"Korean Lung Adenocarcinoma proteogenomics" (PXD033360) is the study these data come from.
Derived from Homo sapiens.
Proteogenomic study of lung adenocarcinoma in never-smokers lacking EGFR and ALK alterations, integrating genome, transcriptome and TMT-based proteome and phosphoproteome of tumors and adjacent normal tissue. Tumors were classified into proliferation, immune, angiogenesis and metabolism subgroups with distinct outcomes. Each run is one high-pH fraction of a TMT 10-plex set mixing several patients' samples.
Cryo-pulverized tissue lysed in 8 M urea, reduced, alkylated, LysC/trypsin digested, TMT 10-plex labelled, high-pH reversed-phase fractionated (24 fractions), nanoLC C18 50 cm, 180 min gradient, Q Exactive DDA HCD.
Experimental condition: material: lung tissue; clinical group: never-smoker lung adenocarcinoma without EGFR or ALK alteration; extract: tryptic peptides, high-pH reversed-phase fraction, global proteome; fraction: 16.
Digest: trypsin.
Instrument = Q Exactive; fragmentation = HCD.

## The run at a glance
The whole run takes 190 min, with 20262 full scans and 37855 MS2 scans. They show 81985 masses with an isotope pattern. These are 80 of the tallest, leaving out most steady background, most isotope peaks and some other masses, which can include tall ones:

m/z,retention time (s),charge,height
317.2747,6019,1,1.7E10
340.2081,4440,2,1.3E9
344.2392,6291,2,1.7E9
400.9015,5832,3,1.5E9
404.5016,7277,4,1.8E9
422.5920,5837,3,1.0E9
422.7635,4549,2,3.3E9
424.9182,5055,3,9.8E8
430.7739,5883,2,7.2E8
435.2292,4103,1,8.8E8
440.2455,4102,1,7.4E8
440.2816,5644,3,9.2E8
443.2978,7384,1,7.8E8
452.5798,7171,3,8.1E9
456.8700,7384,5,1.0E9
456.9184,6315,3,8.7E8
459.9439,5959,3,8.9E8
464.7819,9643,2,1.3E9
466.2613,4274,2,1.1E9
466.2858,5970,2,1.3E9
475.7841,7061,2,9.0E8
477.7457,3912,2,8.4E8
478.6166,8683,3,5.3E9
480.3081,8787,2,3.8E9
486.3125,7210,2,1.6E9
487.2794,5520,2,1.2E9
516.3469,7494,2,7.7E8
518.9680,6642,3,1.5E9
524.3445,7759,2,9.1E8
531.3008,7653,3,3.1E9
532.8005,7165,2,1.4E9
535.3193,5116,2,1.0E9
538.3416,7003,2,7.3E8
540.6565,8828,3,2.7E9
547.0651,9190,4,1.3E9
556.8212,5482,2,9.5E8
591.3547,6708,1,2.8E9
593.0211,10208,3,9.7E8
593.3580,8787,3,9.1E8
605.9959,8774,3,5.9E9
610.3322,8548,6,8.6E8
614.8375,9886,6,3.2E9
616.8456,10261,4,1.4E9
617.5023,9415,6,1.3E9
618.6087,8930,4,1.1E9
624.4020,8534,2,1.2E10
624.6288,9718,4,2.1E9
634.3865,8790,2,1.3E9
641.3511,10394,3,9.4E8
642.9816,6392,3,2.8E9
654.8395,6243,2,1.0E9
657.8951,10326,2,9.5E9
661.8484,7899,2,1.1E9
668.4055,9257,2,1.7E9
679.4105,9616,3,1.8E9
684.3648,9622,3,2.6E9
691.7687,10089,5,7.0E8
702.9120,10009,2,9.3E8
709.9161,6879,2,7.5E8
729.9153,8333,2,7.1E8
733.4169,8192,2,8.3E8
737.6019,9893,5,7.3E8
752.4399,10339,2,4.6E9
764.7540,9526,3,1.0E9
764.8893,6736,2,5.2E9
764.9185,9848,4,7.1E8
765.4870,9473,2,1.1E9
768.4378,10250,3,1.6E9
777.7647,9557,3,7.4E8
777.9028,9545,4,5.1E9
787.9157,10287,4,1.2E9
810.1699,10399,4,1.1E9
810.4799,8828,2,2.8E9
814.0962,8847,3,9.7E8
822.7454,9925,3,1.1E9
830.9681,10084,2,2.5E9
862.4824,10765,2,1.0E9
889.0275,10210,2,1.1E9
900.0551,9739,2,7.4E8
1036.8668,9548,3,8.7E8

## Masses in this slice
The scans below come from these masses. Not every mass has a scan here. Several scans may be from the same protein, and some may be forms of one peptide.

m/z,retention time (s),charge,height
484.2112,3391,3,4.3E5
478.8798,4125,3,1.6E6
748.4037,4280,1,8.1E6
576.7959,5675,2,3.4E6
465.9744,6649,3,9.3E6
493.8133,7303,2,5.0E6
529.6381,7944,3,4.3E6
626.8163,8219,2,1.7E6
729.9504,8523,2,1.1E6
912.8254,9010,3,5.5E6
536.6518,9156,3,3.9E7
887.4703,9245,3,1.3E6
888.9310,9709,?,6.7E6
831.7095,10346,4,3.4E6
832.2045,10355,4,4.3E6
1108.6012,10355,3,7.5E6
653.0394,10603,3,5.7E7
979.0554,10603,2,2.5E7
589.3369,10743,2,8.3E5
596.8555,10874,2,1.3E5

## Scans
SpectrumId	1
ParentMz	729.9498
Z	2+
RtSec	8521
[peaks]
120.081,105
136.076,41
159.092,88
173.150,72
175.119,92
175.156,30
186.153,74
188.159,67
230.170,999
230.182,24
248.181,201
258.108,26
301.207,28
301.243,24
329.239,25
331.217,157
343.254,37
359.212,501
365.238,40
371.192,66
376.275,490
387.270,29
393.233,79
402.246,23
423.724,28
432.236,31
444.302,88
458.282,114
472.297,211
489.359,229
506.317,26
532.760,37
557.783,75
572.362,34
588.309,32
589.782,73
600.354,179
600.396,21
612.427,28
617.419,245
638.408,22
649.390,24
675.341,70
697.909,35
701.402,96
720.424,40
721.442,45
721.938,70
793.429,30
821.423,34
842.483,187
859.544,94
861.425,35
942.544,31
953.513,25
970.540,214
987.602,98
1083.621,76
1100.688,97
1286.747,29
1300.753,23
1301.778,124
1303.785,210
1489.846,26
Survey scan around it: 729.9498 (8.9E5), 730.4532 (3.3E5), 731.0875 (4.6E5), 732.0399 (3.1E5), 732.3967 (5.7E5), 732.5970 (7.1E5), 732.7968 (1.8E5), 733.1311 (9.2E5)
Best hit: (tmt)-ELQEIQLK(tmt) (tentative, 50%); or (tmt)-EIQEIQLK(tmt) (tentative, 50%)
Leucine and isoleucine cannot be told apart here.
What each peak is for the leading candidate:
230.17	cleaved tag
359.21	b1
376.28	y1
617.42	y3
489.36	y2
970.54	b6
472.30	b2
842.48	b5
600.35	b3
331.22	a1
987.60	y6
1100.69	y7
859.54	y5
444.30	a2
1083.62	b7
721.94	precursor-NH3++ 13C
371.19	LQE internal
721.44	precursor-NH3++
572.36	a3
942.54	a6
258.11	QE internal
953.51	b6-NH3
600.40	y3-NH3

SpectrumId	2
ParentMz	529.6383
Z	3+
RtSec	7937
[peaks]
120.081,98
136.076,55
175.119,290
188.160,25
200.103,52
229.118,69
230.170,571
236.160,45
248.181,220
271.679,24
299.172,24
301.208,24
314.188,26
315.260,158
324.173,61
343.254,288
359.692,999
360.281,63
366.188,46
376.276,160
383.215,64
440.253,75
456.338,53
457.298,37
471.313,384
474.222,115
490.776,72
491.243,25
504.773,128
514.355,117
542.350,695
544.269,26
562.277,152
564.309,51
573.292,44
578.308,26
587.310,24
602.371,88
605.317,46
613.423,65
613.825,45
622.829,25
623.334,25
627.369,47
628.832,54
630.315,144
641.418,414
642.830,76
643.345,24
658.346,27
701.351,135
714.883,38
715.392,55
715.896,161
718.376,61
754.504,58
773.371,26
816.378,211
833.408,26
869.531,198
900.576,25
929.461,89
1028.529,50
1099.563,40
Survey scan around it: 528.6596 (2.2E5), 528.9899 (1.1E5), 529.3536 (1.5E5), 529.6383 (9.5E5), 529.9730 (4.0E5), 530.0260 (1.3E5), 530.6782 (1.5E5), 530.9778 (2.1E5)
Best hit: (tmt)-IQAVIDAGVC(cam)RR (firm, 99%)
What each peak is:
359.69	y6++
542.35	b3
230.17	cleaved tag
641.42	b4
471.31	b2
175.12	y1
343.25	b1
816.38	y7-NH3
869.53	b6
315.26	a1
630.32	y5-NH3
701.35	y6-NH3
514.36	a3
474.22	y3-NH3
929.46	y8-NH3
229.12	ID internal
613.42	a4
718.38	y6
324.17	y5++
754.50	b5
200.10	QA internal
1028.53	y9-NH3
613.83	y11-H2O++
573.29	y4-NH3
1099.56	y10-NH3
833.41	y7
623.33	y11++ 13C
622.83	y11++
299.17	QAV internal

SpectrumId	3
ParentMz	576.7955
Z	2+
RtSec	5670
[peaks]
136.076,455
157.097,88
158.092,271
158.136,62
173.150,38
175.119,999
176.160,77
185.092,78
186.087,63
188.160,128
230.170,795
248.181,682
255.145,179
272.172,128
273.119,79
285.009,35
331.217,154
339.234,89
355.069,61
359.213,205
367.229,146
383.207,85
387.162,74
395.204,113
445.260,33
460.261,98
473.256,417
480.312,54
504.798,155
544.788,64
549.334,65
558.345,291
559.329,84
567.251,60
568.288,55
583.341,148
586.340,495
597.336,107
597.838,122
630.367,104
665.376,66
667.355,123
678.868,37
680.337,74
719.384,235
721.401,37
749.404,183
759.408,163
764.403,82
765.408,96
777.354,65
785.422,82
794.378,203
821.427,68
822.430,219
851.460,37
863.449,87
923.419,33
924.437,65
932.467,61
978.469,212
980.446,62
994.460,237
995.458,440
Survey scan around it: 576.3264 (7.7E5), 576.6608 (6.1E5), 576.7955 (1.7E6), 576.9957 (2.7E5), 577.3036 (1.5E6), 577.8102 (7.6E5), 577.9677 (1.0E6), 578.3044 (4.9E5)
Best hit: (tmt)-ENLYNDR (firm, 99%)
What each peak is:
175.12	y1
230.17	cleaved tag
586.34	b3
136.08	imm. Y
473.26	b2
558.35	a3
158.09	y1-NH3
978.47	b6
359.21	b1
794.38	y6
749.40	b4
331.22	a1
863.45	b5
273.12	y2-NH3
680.34	y5
387.16	y3-NH3
777.35	y6-NH3
567.25	y4
568.29	precursor-NH3++
445.26	a2

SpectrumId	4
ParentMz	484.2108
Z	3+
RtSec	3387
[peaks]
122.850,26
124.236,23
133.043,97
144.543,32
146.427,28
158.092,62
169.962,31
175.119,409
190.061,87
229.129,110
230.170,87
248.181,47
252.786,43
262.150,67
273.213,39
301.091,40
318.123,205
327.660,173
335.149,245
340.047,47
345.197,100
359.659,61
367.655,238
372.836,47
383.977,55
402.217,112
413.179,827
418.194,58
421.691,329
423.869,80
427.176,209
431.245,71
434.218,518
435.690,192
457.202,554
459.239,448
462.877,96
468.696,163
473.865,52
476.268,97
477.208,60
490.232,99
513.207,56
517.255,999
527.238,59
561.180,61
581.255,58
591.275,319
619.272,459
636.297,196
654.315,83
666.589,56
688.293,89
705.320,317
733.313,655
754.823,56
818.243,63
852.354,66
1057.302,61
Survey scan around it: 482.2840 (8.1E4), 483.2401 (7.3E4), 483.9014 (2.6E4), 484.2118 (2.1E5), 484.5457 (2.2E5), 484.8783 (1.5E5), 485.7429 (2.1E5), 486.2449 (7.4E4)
Best hit: (tmt)-DGGC(cam)NHM(ox)VC(cam)R (firm, 99%)
What each peak is:
517.26	y4-CH4SO
733.31	b5
434.22	y3
619.27	b4
459.24	b3
175.12	y1
591.28	a4
705.32	a5
335.15	y2
427.18	b6-NH3++
318.12	y2-NH3
435.69	b6++
327.66	y5-CH4SO++
402.22	b2
345.20	b1
133.04	imm. C(cam)
462.88	precursor-CH4SO+++
230.17	cleaved tag
654.32	y5-CH4SO
431.25	a3
852.35	b6-H2O
158.09	y1-NH3
359.66	y5++
581.26	y4

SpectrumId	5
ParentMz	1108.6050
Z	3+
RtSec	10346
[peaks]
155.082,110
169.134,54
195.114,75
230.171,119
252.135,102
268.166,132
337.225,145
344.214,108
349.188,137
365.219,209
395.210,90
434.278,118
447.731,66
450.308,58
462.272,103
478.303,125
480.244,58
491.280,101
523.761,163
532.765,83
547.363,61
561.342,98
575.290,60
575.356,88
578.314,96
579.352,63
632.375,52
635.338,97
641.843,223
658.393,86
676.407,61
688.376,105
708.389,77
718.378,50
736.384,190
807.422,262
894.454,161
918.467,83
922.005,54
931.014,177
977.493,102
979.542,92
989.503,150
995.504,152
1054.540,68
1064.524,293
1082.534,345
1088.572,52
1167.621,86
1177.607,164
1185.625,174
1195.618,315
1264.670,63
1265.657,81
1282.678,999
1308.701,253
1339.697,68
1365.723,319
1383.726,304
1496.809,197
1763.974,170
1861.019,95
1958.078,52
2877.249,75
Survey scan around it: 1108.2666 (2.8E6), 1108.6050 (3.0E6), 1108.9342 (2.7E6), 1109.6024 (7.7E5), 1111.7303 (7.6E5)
Best hit: (tmt)-NFSGTASTSLLGPPPGLLTPPVATELSQNAR picked at isotope +1 (firm, 99%)
What each peak is:
1282.68	y12
1082.53	b9
1365.72	b12
1195.62	b10
1383.73	y13
1064.52	b9-H2O
807.42	b6
1308.70	b11
641.84	y12++
365.22	LGPP internal
1496.81	y14
736.38	b5
931.01	y18++
1185.63	y11
1763.97	y17
1177.61	b10-H2O
894.45	b7
995.50	b8
989.50	y9
349.19	GPPP internal
268.17	LGP internal
478.30	PPGLL internal
230.17	cleaved tag
155.08	GP internal
344.21	b1
688.38	y6
462.27	PPPGL internal
977.49	b8-H2O
252.14	GPP internal
491.28	b2
635.34	b4
578.31	b3
1861.02	y18
979.54	y19++
575.36	PPPGLL internal
1167.62	y11-H2O
918.47	y8
1265.66	y12-NH3
708.39	a5
195.11	PP internal
1054.54	a9
579.35	PPGLLT internal
1264.67	y12-H2O
575.29	y5
922.01	y18-H2O++
1958.08	y19
1088.57	y10
718.38	b5-H2O

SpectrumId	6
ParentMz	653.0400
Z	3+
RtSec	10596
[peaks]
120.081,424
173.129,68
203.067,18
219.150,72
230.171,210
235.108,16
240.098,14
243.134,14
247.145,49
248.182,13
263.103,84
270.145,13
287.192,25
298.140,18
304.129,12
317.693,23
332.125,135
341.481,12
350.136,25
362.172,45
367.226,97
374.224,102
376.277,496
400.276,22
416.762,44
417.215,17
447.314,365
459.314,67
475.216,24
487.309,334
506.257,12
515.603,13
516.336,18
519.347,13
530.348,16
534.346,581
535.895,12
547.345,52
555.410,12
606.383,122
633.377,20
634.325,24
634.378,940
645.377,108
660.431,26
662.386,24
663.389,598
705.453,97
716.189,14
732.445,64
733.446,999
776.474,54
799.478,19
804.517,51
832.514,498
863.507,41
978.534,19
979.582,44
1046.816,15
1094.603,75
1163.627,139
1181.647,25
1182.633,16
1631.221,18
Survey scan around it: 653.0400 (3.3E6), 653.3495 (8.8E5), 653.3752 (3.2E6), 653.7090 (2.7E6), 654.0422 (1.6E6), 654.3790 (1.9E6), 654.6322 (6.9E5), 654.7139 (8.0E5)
Best hit: (tmt)-GSIFVVFDSIESAK(tmt) (firm, 99%)
What each peak is:
733.45	b5
634.38	b4
663.39	y4
534.35	y3
832.51	b6
376.28	y1
120.08	imm. F
447.31	y2
487.31	b3
230.17	cleaved tag
1163.63	b9-H2O
332.13	FDS-H2O internal
606.38	a4
645.38	y4-H2O
374.22	b2
705.45	a5
263.10	FD internal
1094.60	b8
219.15	FV-CO internal
459.31	a3
776.47	y5
804.52	a6
247.15	FV internal
362.17	VFD internal
979.58	b7
863.51	y6
1181.65	b9
287.19	b1
350.14	FDS internal
978.53	y7
516.34	y3-H2O
203.07	DS internal
235.11	FD-CO internal
243.13	IE internal

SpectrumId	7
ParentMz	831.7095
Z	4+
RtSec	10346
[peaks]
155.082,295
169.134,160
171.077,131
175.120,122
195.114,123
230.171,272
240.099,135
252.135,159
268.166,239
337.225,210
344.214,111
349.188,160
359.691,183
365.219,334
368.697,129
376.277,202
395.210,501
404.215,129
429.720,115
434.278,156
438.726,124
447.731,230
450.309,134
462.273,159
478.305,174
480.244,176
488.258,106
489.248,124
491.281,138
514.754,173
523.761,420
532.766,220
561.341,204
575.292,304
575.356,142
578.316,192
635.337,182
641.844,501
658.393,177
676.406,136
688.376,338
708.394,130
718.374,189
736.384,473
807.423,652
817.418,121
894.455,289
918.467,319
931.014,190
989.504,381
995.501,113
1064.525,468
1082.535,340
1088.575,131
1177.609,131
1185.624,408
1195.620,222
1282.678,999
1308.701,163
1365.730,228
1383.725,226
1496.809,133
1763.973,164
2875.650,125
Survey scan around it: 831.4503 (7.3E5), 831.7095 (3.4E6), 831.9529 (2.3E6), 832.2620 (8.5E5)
Best hit: (tmt)-NFSGTASTSLLGPPPGLLTPPVATELSQNAR picked at isotope +1 (good, 90%)
What each peak is:
1282.68	y12
807.42	b6
641.84	y12++
736.38	b5
1064.53	b9-H2O
1185.62	y11
989.50	y9
1082.54	b9
688.38	y6
365.22	LGPP internal
918.47	y8
575.29	y5
155.08	GP internal
894.46	b7
230.17	cleaved tag
268.17	LGP internal
1365.73	b12
1383.73	y13
1195.62	b10
578.32	b3
931.01	y18++
718.37	b5-H2O
635.34	b4
478.31	PPGLL internal
1763.97	y17
1308.70	b11
349.19	GPPP internal
462.27	PPPGL internal
252.14	GPP internal
575.36	PPPGLL internal
491.28	b2
1496.81	y14
1177.61	b10-H2O
1088.58	y10
708.39	a5
195.11	PP internal
175.12	y1
817.42	y7
995.50	b8
344.21	b1
488.26	y4

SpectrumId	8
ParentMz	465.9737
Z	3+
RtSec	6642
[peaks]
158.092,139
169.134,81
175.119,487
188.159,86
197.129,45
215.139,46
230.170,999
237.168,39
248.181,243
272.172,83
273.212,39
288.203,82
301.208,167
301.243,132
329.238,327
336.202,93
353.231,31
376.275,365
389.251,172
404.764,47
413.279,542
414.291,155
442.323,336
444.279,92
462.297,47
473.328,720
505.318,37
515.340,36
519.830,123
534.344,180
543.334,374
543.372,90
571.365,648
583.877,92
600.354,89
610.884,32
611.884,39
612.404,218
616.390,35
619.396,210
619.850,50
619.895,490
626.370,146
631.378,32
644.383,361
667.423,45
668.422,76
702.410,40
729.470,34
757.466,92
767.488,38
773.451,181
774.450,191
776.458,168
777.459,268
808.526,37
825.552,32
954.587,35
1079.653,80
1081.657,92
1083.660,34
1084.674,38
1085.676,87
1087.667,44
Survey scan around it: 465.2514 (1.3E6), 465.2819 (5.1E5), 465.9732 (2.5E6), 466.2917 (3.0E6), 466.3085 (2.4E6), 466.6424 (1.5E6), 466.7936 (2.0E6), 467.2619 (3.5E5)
Best hit: (tmt)-VLEPVRPK(tmt) (firm, 99%)
What each peak is:
230.17	cleaved tag
473.33	y2
571.37	b3
413.28	y5++
376.28	y1
442.32	b2
329.24	b1
612.40	y3-NH3
534.34	y7++
301.24	a1
543.37	a3
668.42	b4
404.76	y5-NH3++
462.30	b6++
237.17	y2++
767.49	b5
808.53	y5-NH3
954.59	y6
825.55	y5
353.23	PVR internal

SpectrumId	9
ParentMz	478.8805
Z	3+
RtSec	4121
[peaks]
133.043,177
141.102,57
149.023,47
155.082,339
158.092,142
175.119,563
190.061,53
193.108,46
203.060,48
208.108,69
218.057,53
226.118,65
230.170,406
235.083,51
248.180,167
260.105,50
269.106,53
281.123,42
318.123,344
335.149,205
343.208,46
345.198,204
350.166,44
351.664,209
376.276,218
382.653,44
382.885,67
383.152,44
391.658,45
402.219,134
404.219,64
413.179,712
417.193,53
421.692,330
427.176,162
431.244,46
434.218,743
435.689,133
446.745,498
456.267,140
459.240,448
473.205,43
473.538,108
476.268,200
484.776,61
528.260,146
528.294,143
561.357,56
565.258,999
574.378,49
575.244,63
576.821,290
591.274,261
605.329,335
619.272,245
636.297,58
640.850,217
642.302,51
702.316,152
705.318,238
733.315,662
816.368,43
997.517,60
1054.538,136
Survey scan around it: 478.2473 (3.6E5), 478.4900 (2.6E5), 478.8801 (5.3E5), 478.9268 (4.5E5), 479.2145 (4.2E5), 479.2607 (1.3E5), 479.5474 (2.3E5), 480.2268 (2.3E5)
Relative to scan 4, this peptide measures about 15.99 Da lighter. The peaks in common include that scan's b2, b3, b4, b5, b6++, y1, y2 and y3. Moved by the same mass, divided by the ion's charge: that scan's y4 to 565.26, y5++ to 351.66.
Best hit: (tmt)-DGGC(cam)NHMVC(cam)R (firm, 99%)
What each peak is:
565.26	y4
434.22	y3
733.32	b5
175.12	y1
459.24	b3
230.17	cleaved tag
318.12	y2-NH3
591.27	a4
619.27	b4
705.32	a5
351.66	y5++
335.15	y2
345.20	b1
133.04	imm. C(cam)
427.18	b6-NH3++
702.32	y5
158.09	y1-NH3
402.22	b2
435.69	b6++
269.11	HM internal
417.19	y3-NH3
260.11	VC(cam) internal
431.24	a3
383.15	NHM internal
473.21	precursor-NH3+++
816.37	y6

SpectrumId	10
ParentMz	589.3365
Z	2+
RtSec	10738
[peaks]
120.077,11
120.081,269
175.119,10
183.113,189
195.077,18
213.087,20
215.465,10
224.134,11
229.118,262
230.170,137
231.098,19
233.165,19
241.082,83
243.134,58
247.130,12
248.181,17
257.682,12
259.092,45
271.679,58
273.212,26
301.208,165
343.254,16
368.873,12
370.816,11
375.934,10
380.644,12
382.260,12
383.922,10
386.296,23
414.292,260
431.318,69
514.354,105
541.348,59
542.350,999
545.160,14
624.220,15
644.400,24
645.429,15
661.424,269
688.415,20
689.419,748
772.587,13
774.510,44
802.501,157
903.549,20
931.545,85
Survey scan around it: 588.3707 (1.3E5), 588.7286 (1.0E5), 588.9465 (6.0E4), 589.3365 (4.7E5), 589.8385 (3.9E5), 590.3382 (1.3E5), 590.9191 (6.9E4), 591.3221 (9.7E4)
Best hit: (tmt)-ALQFLEEV (firm, 98%)
What each peak is:
542.35	b3
689.42	b4
661.42	a4
120.08	imm. F
229.12	y2-H2O
414.29	b2
301.21	b1
802.50	b5
230.17	cleaved tag
514.35	a3
931.55	b6
241.08	EE-H2O internal
243.13	LE internal
259.09	EE internal
774.51	a5
273.21	a1
386.30	a2
903.55	a6
231.10	EE-CO internal
247.13	y2

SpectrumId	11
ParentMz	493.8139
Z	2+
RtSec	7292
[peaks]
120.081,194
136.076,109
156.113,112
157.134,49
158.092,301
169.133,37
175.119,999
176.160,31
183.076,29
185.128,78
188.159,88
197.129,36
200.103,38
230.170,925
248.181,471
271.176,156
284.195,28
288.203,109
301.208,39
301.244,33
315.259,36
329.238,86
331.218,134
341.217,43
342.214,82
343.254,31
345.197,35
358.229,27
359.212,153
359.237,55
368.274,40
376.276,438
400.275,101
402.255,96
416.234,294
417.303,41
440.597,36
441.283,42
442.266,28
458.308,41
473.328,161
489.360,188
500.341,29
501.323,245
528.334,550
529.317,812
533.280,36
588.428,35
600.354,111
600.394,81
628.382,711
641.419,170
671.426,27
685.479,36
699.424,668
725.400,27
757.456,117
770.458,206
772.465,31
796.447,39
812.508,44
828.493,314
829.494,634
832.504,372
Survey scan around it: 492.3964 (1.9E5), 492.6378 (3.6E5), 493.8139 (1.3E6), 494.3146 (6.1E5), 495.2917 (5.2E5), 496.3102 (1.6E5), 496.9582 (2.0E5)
Best hit: (tmt)-EGIVALR (good, 85%)
What each peak is:
175.12	y1
230.17	cleaved tag
529.32	b3
628.38	b4
699.42	b5
158.09	y1-NH3
416.23	b2
501.32	a3
271.18	y2-NH3
359.21	b1
331.22	a1
288.20	y2
342.21	y3-NH3
600.39	a4
185.13	AL internal
359.24	y3
157.13	AL-CO internal
812.51	b6
341.22	GIVA internal
441.28	y4-NH3
458.31	y4
284.20	IVA internal
671.43	a5

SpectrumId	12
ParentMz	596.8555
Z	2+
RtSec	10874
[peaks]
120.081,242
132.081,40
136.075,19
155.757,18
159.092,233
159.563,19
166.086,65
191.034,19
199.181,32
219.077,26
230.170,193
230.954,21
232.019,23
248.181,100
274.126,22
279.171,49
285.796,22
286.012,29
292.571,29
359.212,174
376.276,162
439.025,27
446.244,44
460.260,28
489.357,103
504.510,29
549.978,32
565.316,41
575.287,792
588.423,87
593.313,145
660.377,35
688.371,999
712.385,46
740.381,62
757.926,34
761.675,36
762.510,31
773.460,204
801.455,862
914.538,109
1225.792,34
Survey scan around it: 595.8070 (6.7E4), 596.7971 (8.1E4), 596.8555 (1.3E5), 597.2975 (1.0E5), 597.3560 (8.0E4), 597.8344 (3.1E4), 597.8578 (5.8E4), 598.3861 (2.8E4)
Best hit: (tmt)-ETDLLILF (firm, 99%)
What each peak is:
688.37	b4
801.46	b5
575.29	b3
120.08	imm. F
773.46	a5
230.17	cleaved tag
359.21	b1
914.54	b6
166.09	y1
279.17	y2
660.38	a4
460.26	b2

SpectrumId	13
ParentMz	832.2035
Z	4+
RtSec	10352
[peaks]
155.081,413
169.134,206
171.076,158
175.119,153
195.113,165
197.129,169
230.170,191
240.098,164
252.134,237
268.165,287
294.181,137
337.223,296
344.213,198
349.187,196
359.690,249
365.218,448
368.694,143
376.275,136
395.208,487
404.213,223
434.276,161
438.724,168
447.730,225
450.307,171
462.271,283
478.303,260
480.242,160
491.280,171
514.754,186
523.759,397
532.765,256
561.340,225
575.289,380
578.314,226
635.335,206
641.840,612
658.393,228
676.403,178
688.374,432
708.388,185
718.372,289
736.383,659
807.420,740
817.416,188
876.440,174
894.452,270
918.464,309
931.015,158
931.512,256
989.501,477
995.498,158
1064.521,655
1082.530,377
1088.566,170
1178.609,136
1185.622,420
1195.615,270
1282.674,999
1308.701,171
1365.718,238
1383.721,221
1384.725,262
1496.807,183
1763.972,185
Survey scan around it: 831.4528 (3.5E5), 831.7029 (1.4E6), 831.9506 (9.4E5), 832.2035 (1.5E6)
Best hit: (tmt)-NFSGTASTSLLGPPPGLLTPPVATELSQNAR picked at isotope +3 (firm, 99%)
What each peak is:
1282.67	y12
807.42	b6
736.38	b5
1064.52	b9-H2O
641.84	y12++
989.50	y9
365.22	LGPP internal
688.37	y6
1185.62	y11
155.08	GP internal
575.29	y5
1082.53	b9
918.46	y8
718.37	b5-H2O
268.17	LGP internal
462.27	PPPGL internal
894.45	b7
1195.62	b10
1384.73	y13 13C
478.30	PPGLL internal
931.51	y18++ 13C
1365.72	b12
252.13	GPP internal
578.31	b3
1383.72	y13
635.34	b4
169.13	PV-CO internal
344.21	b1
349.19	GPPP internal
230.17	cleaved tag
817.42	y7
1763.97	y17
708.39	a5
1496.81	y14
876.44	b7-H2O
1308.70	b11
491.28	b2
1088.57	y10
197.13	PV internal
195.11	PP internal
931.02	y18++
995.50	b8
175.12	y1
294.18	PPV internal

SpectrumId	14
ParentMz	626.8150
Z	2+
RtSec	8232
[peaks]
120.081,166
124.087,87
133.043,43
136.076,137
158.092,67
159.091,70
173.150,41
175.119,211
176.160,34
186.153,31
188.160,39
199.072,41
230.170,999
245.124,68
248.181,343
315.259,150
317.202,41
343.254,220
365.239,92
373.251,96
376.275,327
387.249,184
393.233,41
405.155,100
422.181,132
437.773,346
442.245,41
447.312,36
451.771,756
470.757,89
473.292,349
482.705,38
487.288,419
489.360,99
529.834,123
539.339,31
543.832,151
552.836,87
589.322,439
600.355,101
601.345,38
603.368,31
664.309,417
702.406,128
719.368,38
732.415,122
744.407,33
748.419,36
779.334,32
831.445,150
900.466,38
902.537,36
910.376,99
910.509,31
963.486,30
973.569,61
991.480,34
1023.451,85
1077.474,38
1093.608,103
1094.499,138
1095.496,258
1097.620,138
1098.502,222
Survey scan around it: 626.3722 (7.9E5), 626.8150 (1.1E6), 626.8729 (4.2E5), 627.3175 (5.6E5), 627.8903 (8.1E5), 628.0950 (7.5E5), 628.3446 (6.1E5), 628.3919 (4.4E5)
Best hit: (tmt)-LMDLEC(cam)SR (firm, 99%)
What each peak is:
230.17	cleaved tag
589.32	b3
664.31	y5
343.25	b1
175.12	y1
315.26	a1
831.45	b5
422.18	y3
702.41	b4
405.16	y3-NH3
910.38	y7
245.12	y2-NH3
158.09	y1-NH3
133.04	imm. C(cam)
991.48	b6
779.33	y6
963.49	a6

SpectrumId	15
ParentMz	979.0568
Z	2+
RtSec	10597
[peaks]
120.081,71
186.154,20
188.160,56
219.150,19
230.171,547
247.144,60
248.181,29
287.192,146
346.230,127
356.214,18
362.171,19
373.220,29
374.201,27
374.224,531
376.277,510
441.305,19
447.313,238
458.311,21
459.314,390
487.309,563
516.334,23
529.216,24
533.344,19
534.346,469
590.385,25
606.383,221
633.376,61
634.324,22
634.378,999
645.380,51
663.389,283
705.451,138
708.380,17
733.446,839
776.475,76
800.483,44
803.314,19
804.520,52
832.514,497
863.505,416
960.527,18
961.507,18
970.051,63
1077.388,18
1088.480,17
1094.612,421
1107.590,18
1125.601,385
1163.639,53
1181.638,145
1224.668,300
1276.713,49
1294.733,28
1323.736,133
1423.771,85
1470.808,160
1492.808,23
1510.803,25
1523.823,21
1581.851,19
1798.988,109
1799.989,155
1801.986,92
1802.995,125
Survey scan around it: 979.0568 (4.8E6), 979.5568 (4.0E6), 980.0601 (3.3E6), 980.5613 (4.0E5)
Same neutral mass as scan 6, at another charge and at about the same time. Recurring here: that scan's b8, b9, y1, y2, y3, y4, y5 and y6.
Best hit: (tmt)-GSIFVVFDSIESAK(tmt) (firm, 99%)
What each peak is:
634.38	b4
733.45	b5
487.31	b3
230.17	cleaved tag
374.22	b2
376.28	y1
832.51	b6
534.35	y3
1094.61	b8
863.51	y6
459.31	a3
1125.60	y8
1224.67	y9
663.39	y4
447.31	y2
606.38	a4
1470.81	y11
287.19	b1
1181.64	b9
705.45	a5
1323.74	y10
346.23	a2
1423.77	b11
776.48	y5
120.08	imm. F
970.05	precursor-H2O++
247.14	FV internal
1163.64	b9-H2O
804.52	a6
645.38	y4-H2O
1276.71	b10-H2O
1294.73	b10
1510.80	b12
516.33	y3-H2O
1581.85	b13
219.15	FV-CO internal
362.17	VFD internal
356.21	b2-H2O
1107.59	y8-H2O
960.53	y7-H2O
961.51	y7-NH3

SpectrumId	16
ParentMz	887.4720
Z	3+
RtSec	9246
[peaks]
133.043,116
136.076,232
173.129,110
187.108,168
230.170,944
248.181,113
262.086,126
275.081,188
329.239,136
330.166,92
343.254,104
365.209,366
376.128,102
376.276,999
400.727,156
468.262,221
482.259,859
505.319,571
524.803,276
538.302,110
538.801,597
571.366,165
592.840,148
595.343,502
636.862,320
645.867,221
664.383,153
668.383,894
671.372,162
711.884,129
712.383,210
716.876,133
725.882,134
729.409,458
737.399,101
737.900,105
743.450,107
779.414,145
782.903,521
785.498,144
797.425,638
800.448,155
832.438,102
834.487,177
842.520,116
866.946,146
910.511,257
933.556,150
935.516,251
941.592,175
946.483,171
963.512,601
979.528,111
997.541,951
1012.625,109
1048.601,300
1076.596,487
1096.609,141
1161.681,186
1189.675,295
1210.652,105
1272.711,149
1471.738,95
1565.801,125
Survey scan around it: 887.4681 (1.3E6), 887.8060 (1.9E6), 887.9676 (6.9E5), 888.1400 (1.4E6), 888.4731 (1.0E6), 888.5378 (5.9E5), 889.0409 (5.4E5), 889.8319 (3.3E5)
Best hit: (tmt)-RVEDAYILTC(cam)NVSLEYEK(tmt) (firm, 99%)
What each peak is:
376.28	y1
997.54	y6
230.17	cleaved tag
668.38	y3
482.26	b6++
797.43	y4
963.51	b6
538.80	b7++
505.32	y2
782.90	b11++
595.34	b8++
1076.60	b7
729.41	b4
365.21	b4++
636.86	b9-H2O++
1048.60	a7
1189.68	b8
910.51	y5
935.52	a6
136.08	imm. Y
645.87	b9++
712.38	b4-NH3
275.08	C(cam)N internal
1161.68	a8
946.48	b6-NH3
187.11	VS internal
400.73	b5++
800.45	b5
1272.71	b9-H2O
866.95	b13-H2O++
779.41	y4-H2O
1096.61	y7
725.88	b10++
716.88	b10-H2O++
262.09	TC(cam) internal
133.04	imm. C(cam)
979.53	y6-H2O
1210.65	y8
376.13	TC(cam)N internal
832.44	b12++
1471.74	y10
330.17	SLE internal

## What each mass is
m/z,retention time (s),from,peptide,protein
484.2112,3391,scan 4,(tmt)-DGGC(cam)NHM(ox)VC(cam)R,ARIH1
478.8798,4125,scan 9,(tmt)-DGGC(cam)NHMVC(cam)R,ARIH1
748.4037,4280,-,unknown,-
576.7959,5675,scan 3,(tmt)-ENLYNDR,UQCRB
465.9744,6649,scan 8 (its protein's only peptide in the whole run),(tmt)-VLEPVRPK(tmt),ADO (rests on one peptide)
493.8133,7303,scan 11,(tmt)-EGIVALR,CCT6A
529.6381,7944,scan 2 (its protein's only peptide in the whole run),(tmt)-IQAVIDAGVC(cam)RR,KPNA1 (rests on one peptide)
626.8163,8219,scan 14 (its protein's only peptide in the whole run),(tmt)-LMDLEC(cam)SR,EXOC3 (rests on one peptide)
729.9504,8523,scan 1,(tmt)-ELQEIQLK(tmt) (I or L uncertain),TPM1 (or a close relative)
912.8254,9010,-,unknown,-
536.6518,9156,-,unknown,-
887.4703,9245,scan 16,(tmt)-RVEDAYILTC(cam)NVSLEYEK(tmt),CCT6A
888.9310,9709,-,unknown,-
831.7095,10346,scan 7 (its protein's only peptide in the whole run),(tmt)-NFSGTASTSLLGPPPGLLTPPVATELSQNAR picked at isotope +1,CCAR2 (rests on one peptide)
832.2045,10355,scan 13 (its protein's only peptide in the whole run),(tmt)-NFSGTASTSLLGPPPGLLTPPVATELSQNAR picked at isotope +3,CCAR2 (rests on one peptide)
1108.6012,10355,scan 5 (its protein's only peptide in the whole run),(tmt)-NFSGTASTSLLGPPPGLLTPPVATELSQNAR picked at isotope +1,CCAR2 (rests on one peptide)
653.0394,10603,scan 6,(tmt)-GSIFVVFDSIESAK(tmt),SSB
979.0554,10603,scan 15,(tmt)-GSIFVVFDSIESAK(tmt),SSB
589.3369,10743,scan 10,(tmt)-ALQFLEEV,CCT6A
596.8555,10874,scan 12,(tmt)-ETDLLILF,SSB

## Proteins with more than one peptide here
- Scans 6, 12 and 15: 2 peptides of Lupus La protein (SSB, P05455). These scans cover residues 152-165 and 177-184 of its 408 residues.
- Scans 10, 11 and 16: 3 peptides of T-complex protein 1 subunit zeta (CCT6A, P40227). These scans cover residues 130-137, 224-241 and 308-314 of its 531 residues.